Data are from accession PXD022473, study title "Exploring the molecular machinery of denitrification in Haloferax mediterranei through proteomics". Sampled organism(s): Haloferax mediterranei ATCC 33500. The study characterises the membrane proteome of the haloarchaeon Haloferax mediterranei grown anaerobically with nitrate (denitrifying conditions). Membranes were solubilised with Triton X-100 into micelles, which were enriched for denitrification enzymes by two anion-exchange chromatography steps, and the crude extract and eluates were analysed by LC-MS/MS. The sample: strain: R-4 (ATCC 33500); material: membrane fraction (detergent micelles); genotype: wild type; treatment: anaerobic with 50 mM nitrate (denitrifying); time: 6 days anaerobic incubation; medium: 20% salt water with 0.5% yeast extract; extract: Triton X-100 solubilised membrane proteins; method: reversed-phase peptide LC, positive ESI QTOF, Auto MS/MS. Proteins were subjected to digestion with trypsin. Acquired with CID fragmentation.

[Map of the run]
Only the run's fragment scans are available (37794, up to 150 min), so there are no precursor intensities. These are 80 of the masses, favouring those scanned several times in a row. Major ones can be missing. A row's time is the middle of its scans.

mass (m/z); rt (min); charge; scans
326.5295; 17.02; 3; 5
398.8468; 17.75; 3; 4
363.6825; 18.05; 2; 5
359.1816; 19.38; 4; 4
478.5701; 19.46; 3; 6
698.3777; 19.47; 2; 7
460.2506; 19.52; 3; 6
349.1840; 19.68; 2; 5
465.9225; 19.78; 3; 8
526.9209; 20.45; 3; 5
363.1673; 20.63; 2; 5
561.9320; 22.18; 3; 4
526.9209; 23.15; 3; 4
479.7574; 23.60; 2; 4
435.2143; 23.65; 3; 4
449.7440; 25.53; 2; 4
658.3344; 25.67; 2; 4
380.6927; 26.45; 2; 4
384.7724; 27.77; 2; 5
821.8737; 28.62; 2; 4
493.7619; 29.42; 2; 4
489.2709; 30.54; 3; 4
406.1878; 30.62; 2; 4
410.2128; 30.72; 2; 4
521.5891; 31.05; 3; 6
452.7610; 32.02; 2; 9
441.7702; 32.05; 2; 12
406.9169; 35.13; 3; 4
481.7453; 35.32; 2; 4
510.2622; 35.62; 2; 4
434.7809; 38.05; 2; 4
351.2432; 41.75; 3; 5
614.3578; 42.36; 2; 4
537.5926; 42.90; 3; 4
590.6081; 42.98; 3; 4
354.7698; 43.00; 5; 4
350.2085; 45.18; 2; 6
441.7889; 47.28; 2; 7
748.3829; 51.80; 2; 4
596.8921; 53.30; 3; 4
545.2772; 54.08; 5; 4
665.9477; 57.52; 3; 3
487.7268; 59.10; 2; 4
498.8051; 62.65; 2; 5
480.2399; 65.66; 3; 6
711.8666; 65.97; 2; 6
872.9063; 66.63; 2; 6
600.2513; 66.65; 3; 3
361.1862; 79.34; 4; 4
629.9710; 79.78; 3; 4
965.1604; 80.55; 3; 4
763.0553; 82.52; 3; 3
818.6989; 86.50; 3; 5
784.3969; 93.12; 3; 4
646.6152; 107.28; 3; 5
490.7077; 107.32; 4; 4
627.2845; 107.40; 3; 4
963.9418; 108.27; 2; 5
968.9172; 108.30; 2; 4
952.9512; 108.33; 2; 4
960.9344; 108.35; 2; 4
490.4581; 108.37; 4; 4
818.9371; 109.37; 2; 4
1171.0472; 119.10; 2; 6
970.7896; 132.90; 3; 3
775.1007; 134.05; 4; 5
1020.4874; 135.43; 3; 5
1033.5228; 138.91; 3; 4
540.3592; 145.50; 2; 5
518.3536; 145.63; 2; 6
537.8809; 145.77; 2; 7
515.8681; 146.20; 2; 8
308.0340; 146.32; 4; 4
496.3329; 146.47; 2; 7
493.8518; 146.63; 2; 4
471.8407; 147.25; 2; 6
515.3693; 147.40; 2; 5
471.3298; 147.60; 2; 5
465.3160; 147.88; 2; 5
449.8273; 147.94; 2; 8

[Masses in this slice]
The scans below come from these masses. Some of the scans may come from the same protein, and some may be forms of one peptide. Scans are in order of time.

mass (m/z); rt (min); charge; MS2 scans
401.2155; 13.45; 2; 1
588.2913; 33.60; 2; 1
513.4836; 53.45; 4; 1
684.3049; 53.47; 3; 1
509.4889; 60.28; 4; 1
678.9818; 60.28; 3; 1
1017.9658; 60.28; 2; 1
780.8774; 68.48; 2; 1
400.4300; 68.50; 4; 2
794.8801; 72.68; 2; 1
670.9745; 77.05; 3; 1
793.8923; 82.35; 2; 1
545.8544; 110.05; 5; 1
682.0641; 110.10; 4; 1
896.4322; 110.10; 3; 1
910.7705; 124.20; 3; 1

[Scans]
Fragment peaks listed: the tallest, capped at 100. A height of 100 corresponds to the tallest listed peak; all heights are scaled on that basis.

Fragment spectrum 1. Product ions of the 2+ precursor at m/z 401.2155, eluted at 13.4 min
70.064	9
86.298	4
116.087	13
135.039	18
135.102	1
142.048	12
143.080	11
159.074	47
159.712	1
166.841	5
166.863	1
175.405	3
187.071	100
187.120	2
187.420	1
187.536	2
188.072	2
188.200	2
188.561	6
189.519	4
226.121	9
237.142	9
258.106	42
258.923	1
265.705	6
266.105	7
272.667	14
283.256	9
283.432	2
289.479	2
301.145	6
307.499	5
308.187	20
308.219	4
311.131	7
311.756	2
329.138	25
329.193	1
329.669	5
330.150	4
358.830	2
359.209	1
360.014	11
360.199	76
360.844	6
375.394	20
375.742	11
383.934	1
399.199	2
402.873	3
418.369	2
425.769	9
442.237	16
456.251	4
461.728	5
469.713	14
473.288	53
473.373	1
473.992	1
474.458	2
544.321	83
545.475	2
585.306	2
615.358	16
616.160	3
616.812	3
Explained peaks: y3 at 360.199; y4 at 473.288; y4++ at 237.142; y5 at 544.321; y5++ at 272.667; y6 at 615.358; y6++ at 308.187; b2 at 187.071; b3 at 258.106; b5 at 442.237; y4-NH3 at 456.251; b4-H2O at 311.131; a2 at 159.074; int. AA at 143.080
Assignment: DAAAIANR
Reliability: moderate, 75%
From: MBL fold metallo-hydrolase (C439_02602, M0J968), if the peptide is right

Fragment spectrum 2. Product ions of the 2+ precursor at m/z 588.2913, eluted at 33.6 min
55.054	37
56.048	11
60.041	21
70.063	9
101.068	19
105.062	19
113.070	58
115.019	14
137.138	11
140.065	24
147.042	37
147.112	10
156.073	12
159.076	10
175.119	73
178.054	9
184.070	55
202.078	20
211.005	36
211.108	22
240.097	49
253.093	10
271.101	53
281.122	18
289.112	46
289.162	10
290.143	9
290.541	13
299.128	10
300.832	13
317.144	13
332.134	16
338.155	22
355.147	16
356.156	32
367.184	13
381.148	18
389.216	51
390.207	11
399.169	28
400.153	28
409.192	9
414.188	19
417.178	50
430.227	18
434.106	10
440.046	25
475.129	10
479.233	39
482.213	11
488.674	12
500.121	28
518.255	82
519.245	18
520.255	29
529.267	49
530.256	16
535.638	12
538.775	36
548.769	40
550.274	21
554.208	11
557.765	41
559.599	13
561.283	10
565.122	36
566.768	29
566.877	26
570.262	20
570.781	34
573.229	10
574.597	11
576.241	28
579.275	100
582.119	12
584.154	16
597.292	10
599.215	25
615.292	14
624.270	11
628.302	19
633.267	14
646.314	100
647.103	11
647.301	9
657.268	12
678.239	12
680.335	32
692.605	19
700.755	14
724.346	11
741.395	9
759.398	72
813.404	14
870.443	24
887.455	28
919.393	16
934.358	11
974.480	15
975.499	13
Explained peaks: y1 at 175.119; y2 at 290.143; y3 at 389.216; y4 at 518.255; y5 at 646.314; y6 at 759.398; y7 at 887.455; y8 at 974.480; b3 at 289.112; b4 at 417.178; b5 at 530.256; y5-H2O at 628.302; y6-H2O at 741.395; y7-NH3 at 870.443; y8-NH3++ at 479.233; y9-H2O++ at 529.267; b2-H2O at 184.070; b3-H2O at 271.101; b4-H2O at 399.169; b4-NH3 at 400.153; p-H2O++ at 579.275; int. TSQ at 317.144; int. TSQL at 430.227
Assignment: (+43.01)-GTSQLQEVDR
Reliability: high, 90%
From: MBL fold metallo-hydrolase (C439_02602, M0J968)

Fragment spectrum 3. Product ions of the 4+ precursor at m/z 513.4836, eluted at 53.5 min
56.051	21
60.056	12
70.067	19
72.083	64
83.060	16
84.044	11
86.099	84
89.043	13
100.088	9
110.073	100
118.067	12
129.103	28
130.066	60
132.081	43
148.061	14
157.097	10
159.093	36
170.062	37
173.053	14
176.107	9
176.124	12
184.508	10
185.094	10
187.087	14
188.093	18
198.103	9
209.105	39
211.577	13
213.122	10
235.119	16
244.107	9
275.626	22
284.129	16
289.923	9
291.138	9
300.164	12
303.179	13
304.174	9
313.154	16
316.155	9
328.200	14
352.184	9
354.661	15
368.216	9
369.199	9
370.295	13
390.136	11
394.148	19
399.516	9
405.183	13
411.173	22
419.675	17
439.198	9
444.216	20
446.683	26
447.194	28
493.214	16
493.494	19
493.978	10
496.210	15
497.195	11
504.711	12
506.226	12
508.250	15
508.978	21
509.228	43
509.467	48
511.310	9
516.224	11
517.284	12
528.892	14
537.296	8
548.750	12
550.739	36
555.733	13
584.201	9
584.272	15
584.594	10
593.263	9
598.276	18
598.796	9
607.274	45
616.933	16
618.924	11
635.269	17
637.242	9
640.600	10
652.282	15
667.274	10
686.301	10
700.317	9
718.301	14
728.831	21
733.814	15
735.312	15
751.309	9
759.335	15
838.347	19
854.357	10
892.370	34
Explained peaks: y2 at 303.179; y7 at 892.370; y7++ at 446.683; y9++ at 550.739; y10++ at 607.274; y10+++ at 405.183; y11++ at 700.317; y12++ at 728.831; b6 at 652.282; b7 at 838.347; b7++ at 419.675; b12++ at 686.301; y8-H2O++ at 506.226; y10-H2O++ at 598.276; a3 at 411.173; p-H2O++++ at 508.978; p-NH3++++ at 509.228; immonium P at 70.067; immonium V at 72.083; immonium E-H2O at 84.044; immonium L/I at 86.099; immonium H at 110.073; immonium W at 159.093
Assignment: WDHGVGWLAHPDETM(+15.99)QR
Reliability: high, 90%
From: MBL fold metallo-hydrolase (C439_02602, M0J968)

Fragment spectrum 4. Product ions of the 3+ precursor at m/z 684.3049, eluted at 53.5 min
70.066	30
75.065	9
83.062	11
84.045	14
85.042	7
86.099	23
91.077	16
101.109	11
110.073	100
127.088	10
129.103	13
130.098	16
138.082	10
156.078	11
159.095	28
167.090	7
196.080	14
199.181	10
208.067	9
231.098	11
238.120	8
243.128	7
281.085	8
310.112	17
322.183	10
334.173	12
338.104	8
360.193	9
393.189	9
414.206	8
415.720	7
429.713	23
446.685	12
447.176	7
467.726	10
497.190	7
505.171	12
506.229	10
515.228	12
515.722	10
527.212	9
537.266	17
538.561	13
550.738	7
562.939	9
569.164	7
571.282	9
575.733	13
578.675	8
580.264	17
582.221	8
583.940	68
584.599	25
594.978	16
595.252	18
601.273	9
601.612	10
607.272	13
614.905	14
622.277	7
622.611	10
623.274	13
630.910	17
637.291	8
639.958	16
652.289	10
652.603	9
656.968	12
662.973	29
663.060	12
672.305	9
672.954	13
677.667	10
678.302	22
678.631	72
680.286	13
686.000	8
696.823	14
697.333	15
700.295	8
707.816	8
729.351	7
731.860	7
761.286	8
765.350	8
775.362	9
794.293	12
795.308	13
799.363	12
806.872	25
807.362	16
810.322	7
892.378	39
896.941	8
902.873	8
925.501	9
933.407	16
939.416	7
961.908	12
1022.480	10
The same neutral mass as scan 3, at another charge and at about the same time. Recurring here: scan 3's b6, y7, y7++, y9++ and y10++.
Explained peaks: y5 at 680.286; y7 at 892.378; y7++ at 446.685; y8++ at 515.228; y9++ at 550.738; y10++ at 607.272; y14++ at 806.872; y15+++ at 583.940; y16+++ at 622.277; b5 at 595.252; b6 at 652.289; b9 at 1022.480; b10++ at 580.264; y8-H2O++ at 506.229; p-CH4SO+++ at 662.973; p-H2O+++ at 678.302; p-NH3+++ at 678.631; int. DHG at 310.112; int. LAH at 322.183; immonium P at 70.066; immonium E-H2O at 84.045; immonium H at 110.073; immonium W at 159.095; y16+++ M+1 at 622.611
Assignment: WDHGVGWLAHPDETM(+15.99)QR
Reliability: high, 90%
From: MBL fold metallo-hydrolase (C439_02602, M0J968)

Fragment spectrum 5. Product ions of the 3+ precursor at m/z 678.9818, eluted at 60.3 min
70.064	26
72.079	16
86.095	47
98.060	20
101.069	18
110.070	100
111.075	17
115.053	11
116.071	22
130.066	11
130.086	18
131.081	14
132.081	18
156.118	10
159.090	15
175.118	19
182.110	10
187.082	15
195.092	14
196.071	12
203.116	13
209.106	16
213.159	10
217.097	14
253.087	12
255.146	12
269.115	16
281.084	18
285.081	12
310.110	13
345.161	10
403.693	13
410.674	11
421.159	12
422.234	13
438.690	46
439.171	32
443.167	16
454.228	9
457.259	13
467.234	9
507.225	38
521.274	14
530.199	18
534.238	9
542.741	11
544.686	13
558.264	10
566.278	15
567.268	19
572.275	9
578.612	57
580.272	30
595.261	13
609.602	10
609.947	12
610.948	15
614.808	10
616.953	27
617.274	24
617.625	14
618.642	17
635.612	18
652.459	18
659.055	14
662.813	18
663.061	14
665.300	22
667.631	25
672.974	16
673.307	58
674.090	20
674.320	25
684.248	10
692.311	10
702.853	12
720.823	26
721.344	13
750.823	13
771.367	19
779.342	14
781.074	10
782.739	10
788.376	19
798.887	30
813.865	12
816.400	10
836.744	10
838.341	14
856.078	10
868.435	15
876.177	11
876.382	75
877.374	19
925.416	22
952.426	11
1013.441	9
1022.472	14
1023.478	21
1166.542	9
Relative to scan 4, this peptide measures about 15.97 Da lighter. Shared peaks include scan 4's b5, b9 and b10++. Moved by the same mass, divided by the ion's charge: scan 4's y7++ to 438.690, y9++ to 542.741, y14++ to 798.887, y15+++ to 578.612, y16+++ to 616.953.
Explained peaks: y1 at 175.118; y6 at 779.342; y7 at 876.382; y7++ at 438.690; y8 at 1013.441; y8++ at 507.225; y9++ at 542.741; y11++ at 692.311; y12++ at 720.823; y14++ at 798.887; y15+++ at 578.612; y16+++ at 616.953; b3 at 439.171; b5 at 595.261; b9 at 1022.472; b10++ at 580.272; b13++ at 750.823; y9-NH3++ at 534.238; b3-H2O at 421.159; b7-H2O++ at 410.674; a5 at 567.268; p-H2O+++ at 672.974; p-NH3+++ at 673.307; immonium P at 70.064; immonium V at 72.079; immonium L/I at 86.095; immonium Q at 101.069; immonium H at 110.070; immonium W at 159.090; immonium H M+1 at 111.075
Assignment: WDHGVGWLAHPDETMQR
Reliability: very high, 99%
From: MBL fold metallo-hydrolase (C439_02602, M0J968)

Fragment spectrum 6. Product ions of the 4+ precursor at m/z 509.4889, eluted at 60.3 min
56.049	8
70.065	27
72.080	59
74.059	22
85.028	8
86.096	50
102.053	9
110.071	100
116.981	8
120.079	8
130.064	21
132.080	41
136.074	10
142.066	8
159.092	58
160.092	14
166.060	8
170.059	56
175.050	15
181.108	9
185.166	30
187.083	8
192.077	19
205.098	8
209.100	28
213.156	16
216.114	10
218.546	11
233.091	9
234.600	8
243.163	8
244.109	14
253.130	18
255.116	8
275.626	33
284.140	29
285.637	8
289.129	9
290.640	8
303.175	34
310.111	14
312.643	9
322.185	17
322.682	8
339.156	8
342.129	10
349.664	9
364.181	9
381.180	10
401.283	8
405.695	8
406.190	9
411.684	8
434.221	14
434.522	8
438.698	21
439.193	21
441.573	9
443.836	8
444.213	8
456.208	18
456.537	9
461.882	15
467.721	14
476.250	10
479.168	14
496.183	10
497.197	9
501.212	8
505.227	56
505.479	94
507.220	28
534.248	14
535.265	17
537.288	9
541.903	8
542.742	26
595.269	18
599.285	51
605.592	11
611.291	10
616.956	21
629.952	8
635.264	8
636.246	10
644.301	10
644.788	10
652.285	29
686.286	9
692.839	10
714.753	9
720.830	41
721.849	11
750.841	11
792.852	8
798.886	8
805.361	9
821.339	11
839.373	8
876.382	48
Same neutral mass as scan 5, at another charge and at about the same time. Recurring here: scan 5's b5, y7, y7++, y8++, y9++, y12++, y14++ and y16+++.
Explained peaks: y2 at 303.175; y3 at 434.221; y4 at 535.265; y7 at 876.382; y7++ at 438.698; y8++ at 507.220; y9++ at 542.742; y10++ at 599.285; y11+++ at 461.882; y12++ at 720.830; y14++ at 798.886; y16+++ at 616.956; b5 at 595.269; b6 at 652.285; b13++ at 750.841; y3-NH3++ at 209.100; b5-H2O++ at 289.129; p-NH3++++ at 505.227; int. GW-CO at 216.114; int. GW at 244.109; int. LAH at 322.185; int. PDE at 342.129; immonium P at 70.065; immonium V at 72.080; immonium T at 74.059; immonium L/I at 86.096; immonium E at 102.053; immonium H at 110.071; immonium W at 159.092; p-NH3++++ M+1 at 505.479
Assignment: WDHGVGWLAHPDETMQR
Reliability: very high, 99%
From: MBL fold metallo-hydrolase (C439_02602, M0J968)

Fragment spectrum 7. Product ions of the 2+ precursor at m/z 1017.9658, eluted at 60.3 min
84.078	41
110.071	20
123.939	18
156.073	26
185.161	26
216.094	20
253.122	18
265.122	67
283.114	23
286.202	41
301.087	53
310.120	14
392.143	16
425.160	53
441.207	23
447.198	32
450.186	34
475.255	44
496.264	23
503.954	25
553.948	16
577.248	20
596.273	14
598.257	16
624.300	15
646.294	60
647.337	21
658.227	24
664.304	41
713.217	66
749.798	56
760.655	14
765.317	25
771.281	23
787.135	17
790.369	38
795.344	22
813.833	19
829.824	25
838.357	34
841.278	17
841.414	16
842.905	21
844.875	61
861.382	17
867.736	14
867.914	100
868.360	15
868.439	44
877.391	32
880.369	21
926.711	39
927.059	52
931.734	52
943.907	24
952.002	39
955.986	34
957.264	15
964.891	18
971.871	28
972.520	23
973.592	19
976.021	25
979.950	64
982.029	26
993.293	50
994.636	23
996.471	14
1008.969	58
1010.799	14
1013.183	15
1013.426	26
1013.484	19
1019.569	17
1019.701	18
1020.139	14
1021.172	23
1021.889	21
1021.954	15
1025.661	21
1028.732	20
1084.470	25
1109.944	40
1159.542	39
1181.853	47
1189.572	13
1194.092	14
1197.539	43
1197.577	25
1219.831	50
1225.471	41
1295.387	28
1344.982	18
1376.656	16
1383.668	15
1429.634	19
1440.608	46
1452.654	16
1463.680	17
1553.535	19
Explained peaks: y5 at 664.304; y9 at 1084.470; y10 at 1197.577; y11 at 1383.668; b7 at 838.357; b10 at 1159.542; y5-H2O at 646.294; y14-NH3++ at 790.369; b5-H2O at 577.248; p-H2O++ at 1008.969; immonium H at 110.071
Assignment: WDHGVGWLAHPDETMQR
Reliability: high, 90%
From: MBL fold metallo-hydrolase (C439_02602, M0J968)

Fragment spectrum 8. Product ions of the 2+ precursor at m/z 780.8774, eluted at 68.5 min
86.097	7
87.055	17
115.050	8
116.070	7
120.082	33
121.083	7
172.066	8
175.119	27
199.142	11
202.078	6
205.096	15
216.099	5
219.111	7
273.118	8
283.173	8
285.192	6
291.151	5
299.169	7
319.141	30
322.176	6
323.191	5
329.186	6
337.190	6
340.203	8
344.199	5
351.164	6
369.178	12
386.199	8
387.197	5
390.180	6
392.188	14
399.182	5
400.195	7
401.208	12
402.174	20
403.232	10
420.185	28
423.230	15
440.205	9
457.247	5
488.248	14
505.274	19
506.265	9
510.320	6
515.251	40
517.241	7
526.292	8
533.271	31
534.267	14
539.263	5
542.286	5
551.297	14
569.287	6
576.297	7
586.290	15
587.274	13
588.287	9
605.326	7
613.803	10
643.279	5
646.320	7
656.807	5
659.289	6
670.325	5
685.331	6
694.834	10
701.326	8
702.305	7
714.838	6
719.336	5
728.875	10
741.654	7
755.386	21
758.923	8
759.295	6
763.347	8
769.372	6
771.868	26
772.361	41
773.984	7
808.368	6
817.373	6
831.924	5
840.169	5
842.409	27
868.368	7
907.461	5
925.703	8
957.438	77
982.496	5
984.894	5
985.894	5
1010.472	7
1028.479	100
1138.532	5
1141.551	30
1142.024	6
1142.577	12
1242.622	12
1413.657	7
Explained peaks: y1 at 175.119; y3 at 423.230; y4 at 551.297; y6 at 755.386; y7 at 842.409; y8 at 957.438; y9 at 1028.479; y10 at 1141.551; y11 at 1242.622; y13 at 1413.657; b2 at 205.096; b3 at 319.141; b4 at 420.185; b5 at 533.271; b7 at 719.336; b10 at 1010.472; b11 at 1138.532; y4-NH3 at 534.267; y12-NH3++ at 670.325; b4-H2O at 402.174; b5-H2O at 515.251; b6-H2O at 586.290; b6-NH3 at 587.274; b7-H2O at 701.326; b7-NH3 at 702.305; a5 at 505.274; p-H2O++ at 771.868; p-NH3++ at 772.361; int. NT at 216.099; int. GNT at 273.118; immonium L/I at 86.097; immonium N at 87.055; immonium F at 120.082
Assignment: FGNTLADSGFQTFR
Reliability: very high, 99%
From: MBL fold metallo-hydrolase (C439_02602, M0J968)

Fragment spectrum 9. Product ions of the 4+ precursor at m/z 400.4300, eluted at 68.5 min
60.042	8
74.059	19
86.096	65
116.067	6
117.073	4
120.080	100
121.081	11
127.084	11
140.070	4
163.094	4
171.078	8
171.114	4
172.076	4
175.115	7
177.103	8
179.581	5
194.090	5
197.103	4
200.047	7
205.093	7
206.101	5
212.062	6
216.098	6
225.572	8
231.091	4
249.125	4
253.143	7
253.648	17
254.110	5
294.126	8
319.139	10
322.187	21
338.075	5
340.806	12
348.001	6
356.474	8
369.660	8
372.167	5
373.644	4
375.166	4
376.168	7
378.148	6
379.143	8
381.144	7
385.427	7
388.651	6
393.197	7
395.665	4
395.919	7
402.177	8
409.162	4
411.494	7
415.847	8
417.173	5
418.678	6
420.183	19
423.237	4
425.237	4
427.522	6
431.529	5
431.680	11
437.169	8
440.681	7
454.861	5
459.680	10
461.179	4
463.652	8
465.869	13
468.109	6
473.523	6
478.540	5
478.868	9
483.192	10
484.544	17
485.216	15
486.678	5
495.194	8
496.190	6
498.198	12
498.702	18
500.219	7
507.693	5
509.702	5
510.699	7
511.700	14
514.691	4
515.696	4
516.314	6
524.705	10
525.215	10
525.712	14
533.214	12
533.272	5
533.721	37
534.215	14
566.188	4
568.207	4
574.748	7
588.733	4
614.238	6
Explained peaks: none made
Assignment: none found

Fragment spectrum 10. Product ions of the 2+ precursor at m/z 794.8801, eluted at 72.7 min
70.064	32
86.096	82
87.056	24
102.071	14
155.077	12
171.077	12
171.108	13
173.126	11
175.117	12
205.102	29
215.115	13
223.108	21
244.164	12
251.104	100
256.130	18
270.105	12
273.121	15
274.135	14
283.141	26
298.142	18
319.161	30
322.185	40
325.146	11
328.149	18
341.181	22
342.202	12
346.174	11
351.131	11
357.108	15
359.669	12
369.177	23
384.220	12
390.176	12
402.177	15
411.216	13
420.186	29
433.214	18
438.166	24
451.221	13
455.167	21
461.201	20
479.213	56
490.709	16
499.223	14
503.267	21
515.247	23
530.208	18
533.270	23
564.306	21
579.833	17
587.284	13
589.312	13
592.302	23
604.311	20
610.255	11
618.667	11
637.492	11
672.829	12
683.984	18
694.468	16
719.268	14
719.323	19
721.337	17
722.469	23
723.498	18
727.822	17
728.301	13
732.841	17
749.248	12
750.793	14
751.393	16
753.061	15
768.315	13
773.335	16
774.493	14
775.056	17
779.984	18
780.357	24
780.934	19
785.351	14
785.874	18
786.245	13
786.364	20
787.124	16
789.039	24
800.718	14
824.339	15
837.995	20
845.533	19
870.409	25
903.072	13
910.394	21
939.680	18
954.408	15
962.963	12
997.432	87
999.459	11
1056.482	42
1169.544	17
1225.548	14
Explained peaks: y1 at 175.117; y2 at 322.185; y3 at 451.221; y7 at 870.409; y9 at 1056.482; y10 at 1169.544; y13++ at 721.337; b4 at 420.186; b5 at 533.270; b6 at 604.311; b7 at 719.323; y3-H2O at 433.214; b4-H2O at 402.177; b6-NH3 at 587.284; p-H2O++ at 785.874; p-NH3++ at 786.364; int. GNT at 273.121; immonium L/I at 86.096; immonium N at 87.056
Assignment: FGNTLADSGFQT(+27.99)FR
Reliability: low, 50%
Next best: FGNTLADS(+27.99)GFQTFR, low, 40%
From: MBL fold metallo-hydrolase (C439_02602, M0J968)

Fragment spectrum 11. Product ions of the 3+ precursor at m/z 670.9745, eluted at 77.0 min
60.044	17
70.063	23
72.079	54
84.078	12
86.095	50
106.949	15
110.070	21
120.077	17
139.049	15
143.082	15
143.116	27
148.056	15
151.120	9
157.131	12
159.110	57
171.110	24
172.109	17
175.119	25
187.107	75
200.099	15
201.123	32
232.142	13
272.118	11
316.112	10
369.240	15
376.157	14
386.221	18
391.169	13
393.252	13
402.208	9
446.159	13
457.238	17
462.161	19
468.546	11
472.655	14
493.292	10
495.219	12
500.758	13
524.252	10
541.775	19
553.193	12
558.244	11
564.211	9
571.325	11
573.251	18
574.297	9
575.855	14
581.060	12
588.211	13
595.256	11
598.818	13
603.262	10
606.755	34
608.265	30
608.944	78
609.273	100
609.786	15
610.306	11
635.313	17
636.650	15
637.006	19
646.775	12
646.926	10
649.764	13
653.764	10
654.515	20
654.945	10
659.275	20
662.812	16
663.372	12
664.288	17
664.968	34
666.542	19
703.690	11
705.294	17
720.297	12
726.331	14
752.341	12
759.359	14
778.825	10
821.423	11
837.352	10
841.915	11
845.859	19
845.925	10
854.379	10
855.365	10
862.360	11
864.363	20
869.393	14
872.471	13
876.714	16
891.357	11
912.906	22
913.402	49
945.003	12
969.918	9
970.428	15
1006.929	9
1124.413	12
Explained peaks: none made
Assignment: none found

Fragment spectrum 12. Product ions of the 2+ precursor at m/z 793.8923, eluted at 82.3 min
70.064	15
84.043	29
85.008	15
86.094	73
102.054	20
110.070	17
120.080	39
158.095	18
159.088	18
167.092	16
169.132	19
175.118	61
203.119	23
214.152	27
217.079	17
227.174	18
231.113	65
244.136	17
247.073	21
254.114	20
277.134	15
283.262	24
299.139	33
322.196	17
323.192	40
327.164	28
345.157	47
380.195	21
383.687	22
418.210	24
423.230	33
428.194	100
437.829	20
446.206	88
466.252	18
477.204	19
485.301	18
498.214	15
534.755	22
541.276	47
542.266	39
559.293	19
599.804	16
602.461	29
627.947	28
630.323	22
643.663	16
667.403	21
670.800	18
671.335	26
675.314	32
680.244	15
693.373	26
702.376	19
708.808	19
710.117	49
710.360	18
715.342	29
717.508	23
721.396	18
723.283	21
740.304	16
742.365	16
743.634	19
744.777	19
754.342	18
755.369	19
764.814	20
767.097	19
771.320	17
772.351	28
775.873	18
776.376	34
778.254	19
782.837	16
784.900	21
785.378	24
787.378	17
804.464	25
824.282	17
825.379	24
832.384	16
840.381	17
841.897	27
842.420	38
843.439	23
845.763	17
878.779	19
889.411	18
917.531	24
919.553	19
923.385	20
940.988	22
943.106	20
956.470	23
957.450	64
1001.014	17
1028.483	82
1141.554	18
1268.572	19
Compared with scan 8, this peptide measures about 26.03 Da heavier. The peaks in common include that scan's y1, y3, y6, y7, y8, y9 and y10. Shifted by that mass: scan 8's b4 to 446.206, b5 to 559.293.
Explained peaks: y1 at 175.118; y3 at 423.230; y6 at 755.369; y7 at 842.420; y8 at 957.450; y9 at 1028.483; y10 at 1141.554; b2 at 231.113; b3 at 345.157; b4 at 446.206; b5 at 559.293; b6 at 630.323; b8 at 832.384; b9 at 889.411; y1-NH3 at 158.095; y7-NH3 at 825.379; b4-H2O at 428.194; b5-H2O at 541.276; b5-NH3 at 542.266; a2 at 203.119; a4 at 418.210; p-NH3++ at 785.378; immonium L/I at 86.094; immonium F at 120.080
Assignment: (+26.02)-FGNTLADSGFQTFR
Reliability: high, 90%
From: MBL fold metallo-hydrolase (C439_02602, M0J968)

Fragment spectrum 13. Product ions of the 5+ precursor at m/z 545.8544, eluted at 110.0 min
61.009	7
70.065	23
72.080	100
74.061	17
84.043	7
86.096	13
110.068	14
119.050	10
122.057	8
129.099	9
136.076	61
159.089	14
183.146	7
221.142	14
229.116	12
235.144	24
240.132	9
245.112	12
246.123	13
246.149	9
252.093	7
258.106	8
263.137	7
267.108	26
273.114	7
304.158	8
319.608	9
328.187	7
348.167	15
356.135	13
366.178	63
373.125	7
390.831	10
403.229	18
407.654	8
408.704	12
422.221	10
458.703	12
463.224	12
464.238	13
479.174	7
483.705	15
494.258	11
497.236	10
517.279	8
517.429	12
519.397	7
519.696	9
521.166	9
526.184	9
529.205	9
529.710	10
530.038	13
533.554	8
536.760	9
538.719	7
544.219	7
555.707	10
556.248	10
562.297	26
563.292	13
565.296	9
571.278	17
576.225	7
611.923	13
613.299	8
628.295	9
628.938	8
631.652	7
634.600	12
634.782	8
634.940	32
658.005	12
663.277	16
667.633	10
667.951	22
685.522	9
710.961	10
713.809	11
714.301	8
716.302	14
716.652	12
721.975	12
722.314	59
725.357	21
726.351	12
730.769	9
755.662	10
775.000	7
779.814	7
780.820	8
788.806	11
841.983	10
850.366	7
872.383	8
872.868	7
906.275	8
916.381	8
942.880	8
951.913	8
Explained peaks: y2 at 304.158; y3 at 403.229; y4 at 517.279; y11++ at 634.782; y12++ at 663.277; y13++ at 713.809; y15++ at 872.383; b2 at 267.108; b3 at 366.178; b4 at 463.224; b5 at 562.297; b6 at 725.357; y5-NH3 at 571.278; y8-H2O++ at 464.238; y17-NH3++ at 942.880; b3-H2O at 348.167; immonium P at 70.065; immonium V at 72.080; immonium T at 74.061; immonium L/I at 86.096; immonium Y at 136.076; immonium W at 159.089
Assignment: HEVPVYVASWMTGVADELDANVER, carrying a potassium ion in place of a proton (+37.956 Da) at an undetermined site
Reliability: high, 90%
From: MBL fold metallo-hydrolase (C439_02602, M0J968)

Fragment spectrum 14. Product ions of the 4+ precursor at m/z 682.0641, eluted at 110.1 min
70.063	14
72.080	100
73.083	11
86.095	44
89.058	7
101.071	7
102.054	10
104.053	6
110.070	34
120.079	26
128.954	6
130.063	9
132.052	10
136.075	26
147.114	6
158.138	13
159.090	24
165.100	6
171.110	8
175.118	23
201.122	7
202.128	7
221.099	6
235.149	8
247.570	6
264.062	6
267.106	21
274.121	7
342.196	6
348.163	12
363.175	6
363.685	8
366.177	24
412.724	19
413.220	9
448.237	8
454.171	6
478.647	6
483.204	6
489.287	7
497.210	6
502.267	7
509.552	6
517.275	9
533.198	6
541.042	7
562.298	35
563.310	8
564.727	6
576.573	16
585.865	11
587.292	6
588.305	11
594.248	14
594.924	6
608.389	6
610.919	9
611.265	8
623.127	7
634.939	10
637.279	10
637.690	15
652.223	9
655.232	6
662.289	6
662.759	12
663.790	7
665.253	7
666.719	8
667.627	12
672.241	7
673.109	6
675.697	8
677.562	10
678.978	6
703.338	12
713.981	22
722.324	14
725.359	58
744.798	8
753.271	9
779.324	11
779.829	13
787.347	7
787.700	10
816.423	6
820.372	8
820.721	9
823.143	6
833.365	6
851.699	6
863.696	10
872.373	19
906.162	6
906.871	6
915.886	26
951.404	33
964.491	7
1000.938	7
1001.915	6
Same neutral mass as scan 13, in a different charge state and at about the same time. A modification may sit on another residue here, which would move the fragments between the two sites. The peaks in common include that scan's b2, b3, b5, b6, y4 and y15++.
Explained peaks: y1 at 175.118; y4 at 517.275; y5 at 588.305; y6 at 703.338; y7 at 816.423; y14++ at 779.324; y15++ at 872.373; y16++ at 915.886; y17++ at 951.404; y18++ at 1000.938; b2 at 267.106; b3 at 366.177; b5 at 562.298; b6 at 725.359; b7++ at 412.724; b8++ at 448.237; y16-H2O++ at 906.871; b3-H2O at 348.163; b9-H2O at 964.491; p-H2O++++ at 677.562; int. SW at 274.121; immonium P at 70.063; immonium V at 72.080; immonium L/I at 86.095; immonium E at 102.054; immonium M at 104.053; immonium H at 110.070; immonium Y at 136.075; immonium W at 159.090; immonium V M+1 at 73.083; y14++ M+1 at 779.829
Assignment: HEVPVYVASWMTGVADELDANVER + a calcium ion in place of two protons (+37.947 Da) (site open)
Reliability: high, 90%
From: MBL fold metallo-hydrolase (C439_02602, M0J968)

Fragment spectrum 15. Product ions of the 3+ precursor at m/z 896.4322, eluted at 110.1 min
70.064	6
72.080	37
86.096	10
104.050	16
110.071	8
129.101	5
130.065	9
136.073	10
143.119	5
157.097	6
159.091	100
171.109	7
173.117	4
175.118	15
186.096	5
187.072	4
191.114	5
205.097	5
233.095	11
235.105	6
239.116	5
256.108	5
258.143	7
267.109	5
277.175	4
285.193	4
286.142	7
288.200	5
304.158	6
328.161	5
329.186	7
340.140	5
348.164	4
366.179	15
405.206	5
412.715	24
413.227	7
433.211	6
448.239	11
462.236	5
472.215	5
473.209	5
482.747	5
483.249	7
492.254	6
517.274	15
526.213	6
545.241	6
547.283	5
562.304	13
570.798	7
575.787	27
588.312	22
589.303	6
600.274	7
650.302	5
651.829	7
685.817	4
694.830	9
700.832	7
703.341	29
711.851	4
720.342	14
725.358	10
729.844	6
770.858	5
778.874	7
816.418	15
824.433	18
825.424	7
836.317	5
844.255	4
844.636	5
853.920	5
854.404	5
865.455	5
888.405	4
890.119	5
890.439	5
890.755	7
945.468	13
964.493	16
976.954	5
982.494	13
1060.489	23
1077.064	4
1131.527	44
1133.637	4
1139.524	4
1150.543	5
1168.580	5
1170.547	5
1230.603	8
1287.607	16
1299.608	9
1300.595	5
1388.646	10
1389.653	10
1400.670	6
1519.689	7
Relative to scan 14, this peptide measures about 37.95 Da lighter. Recurring here: scan 14's b6, b7++, b8++, y1, y4, y5, y6 and y7.
Explained peaks: y1 at 175.118; y2 at 304.158; y4 at 517.274; y5 at 588.312; y6 at 703.341; y7 at 816.418; y8 at 945.468; y9 at 1060.489; y10 at 1131.527; y11 at 1230.603; y12 at 1287.607; y13 at 1388.646; y13++ at 694.830; y14 at 1519.689; b2 at 267.109; b3 at 366.179; b5 at 562.304; b6 at 725.358; b7 at 824.433; b7++ at 412.715; b8++ at 448.239; b9 at 982.494; b10 at 1168.580; b11 at 1299.608; b11++ at 650.302; b12 at 1400.670; b12++ at 700.832; b14++ at 778.874; y5-NH3++ at 286.142; y16-NH3++ at 888.405; b3-H2O at 348.164; b9-H2O at 964.493; b9-H2O++ at 482.747; b10-H2O++ at 575.787; b13-H2O++ at 720.342; a2 at 239.116; p-H2O+++ at 890.439; p-NH3+++ at 890.755; int. GV-CO at 129.101; int. GV at 157.097; int. AD at 187.072; int. MT at 233.095; int. VAS at 258.143; immonium P at 70.064; immonium V at 72.080; immonium L/I at 86.096; immonium M at 104.050; immonium H at 110.071; immonium W at 159.091; y13 M+1 at 1389.653
Assignment: HEVPVYVASWMTGVADELDANVER
Reliability: very high, 99%
From: MBL fold metallo-hydrolase (C439_02602, M0J968)

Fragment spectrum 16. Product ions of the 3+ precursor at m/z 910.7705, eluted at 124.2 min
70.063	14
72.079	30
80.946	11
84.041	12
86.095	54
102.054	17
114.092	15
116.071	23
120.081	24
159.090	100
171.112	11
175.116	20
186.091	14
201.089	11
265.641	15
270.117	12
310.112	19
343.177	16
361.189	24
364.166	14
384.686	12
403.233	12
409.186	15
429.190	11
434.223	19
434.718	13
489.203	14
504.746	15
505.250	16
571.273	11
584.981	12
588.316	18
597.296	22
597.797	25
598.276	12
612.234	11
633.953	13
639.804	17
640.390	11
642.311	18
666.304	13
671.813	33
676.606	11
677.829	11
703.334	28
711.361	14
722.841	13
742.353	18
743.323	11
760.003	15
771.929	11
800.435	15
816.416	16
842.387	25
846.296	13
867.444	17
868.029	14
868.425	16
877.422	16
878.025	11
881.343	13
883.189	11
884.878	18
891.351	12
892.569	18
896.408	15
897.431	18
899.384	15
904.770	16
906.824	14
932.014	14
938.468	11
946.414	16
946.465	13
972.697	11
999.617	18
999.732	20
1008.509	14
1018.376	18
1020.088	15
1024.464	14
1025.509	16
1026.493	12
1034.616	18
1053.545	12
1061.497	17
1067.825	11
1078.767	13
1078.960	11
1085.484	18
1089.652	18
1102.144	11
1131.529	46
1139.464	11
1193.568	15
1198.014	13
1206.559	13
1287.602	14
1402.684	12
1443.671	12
Compared with scan 15, the neutral mass is about 43.01 Da heavier. Recurring here: that scan's y1, y5, y6, y7, y10 and y12. Moved by the same mass, divided by the ion's charge: scan 15's b3 to 409.186, b7 to 867.444, b7++ to 434.223, b9 to 1025.509, b11++ to 671.813.
Explained peaks: y1 at 175.116; y3 at 403.233; y5 at 588.316; y6 at 703.334; y7 at 816.416; y10 at 1131.529; y12 at 1287.602; b2 at 310.112; b3 at 409.186; b6++ at 384.686; b7 at 867.444; b7++ at 434.223; b8 at 938.468; b9 at 1025.509; b11++ at 671.813; b12 at 1443.671; y5-NH3 at 571.273; b10-H2O at 1193.568; b10-H2O++ at 597.296; p-H2O+++ at 904.770; immonium P at 70.063; immonium V at 72.079; immonium L/I at 86.095; immonium E at 102.054; immonium W at 159.090; b10-H2O++ M+1 at 597.797
Assignment: (+43.01)-HEVPVYVASWMTGVADELDANVER
Reliability: moderate, 80%
From: MBL fold metallo-hydrolase (C439_02602, M0J968), if the peptide is right

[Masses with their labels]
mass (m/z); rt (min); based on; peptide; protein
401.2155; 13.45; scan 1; DAAAIANR (uncertain); MBL fold metallo-hydrolase (M0J968), if the peptide is right
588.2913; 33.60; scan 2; (+43.01)-GTSQLQEVDR; MBL fold metallo-hydrolase (M0J968)
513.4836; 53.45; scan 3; WDHGVGWLAHPDETM(+15.99)QR; MBL fold metallo-hydrolase (M0J968)
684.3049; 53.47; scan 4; WDHGVGWLAHPDETM(+15.99)QR; MBL fold metallo-hydrolase (M0J968)
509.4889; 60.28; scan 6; WDHGVGWLAHPDETMQR; MBL fold metallo-hydrolase (M0J968)
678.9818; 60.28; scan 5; WDHGVGWLAHPDETMQR; MBL fold metallo-hydrolase (M0J968)
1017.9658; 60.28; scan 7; WDHGVGWLAHPDETMQR; MBL fold metallo-hydrolase (M0J968)
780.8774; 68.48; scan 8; FGNTLADSGFQTFR; MBL fold metallo-hydrolase (M0J968)
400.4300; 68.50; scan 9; unknown; -
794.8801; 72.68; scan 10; FGNTLADSGFQT(+27.99)FR (site uncertain); MBL fold metallo-hydrolase (M0J968)
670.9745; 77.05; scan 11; unknown; -
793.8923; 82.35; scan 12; (+26.02)-FGNTLADSGFQTFR; MBL fold metallo-hydrolase (M0J968)
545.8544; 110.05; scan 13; HEVPVYVASWMTGVADELDANVER with a potassium ion in place of a proton (+37.956 Da); the site is not settled; MBL fold metallo-hydrolase (M0J968)
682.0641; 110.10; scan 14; HEVPVYVASWMTGVADELDANVER with a calcium ion in place of two protons (+37.947 Da) (unlocalised); MBL fold metallo-hydrolase (M0J968)
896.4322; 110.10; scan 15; HEVPVYVASWMTGVADELDANVER; MBL fold metallo-hydrolase (M0J968)
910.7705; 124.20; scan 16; (+43.01)-HEVPVYVASWMTGVADELDANVER (uncertain); MBL fold metallo-hydrolase (M0J968), if the peptide is right

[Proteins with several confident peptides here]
- Scans 2, 3, 4, 5, 6, 7, 8, 10, 12, 13, 14 and 15: 4 peptides of MBL fold metallo-hydrolase (C439_02602, M0J968). These scans cover residues 16-42 and 95-132 of its 237 residues. Scans 1 and 16 may belong here too.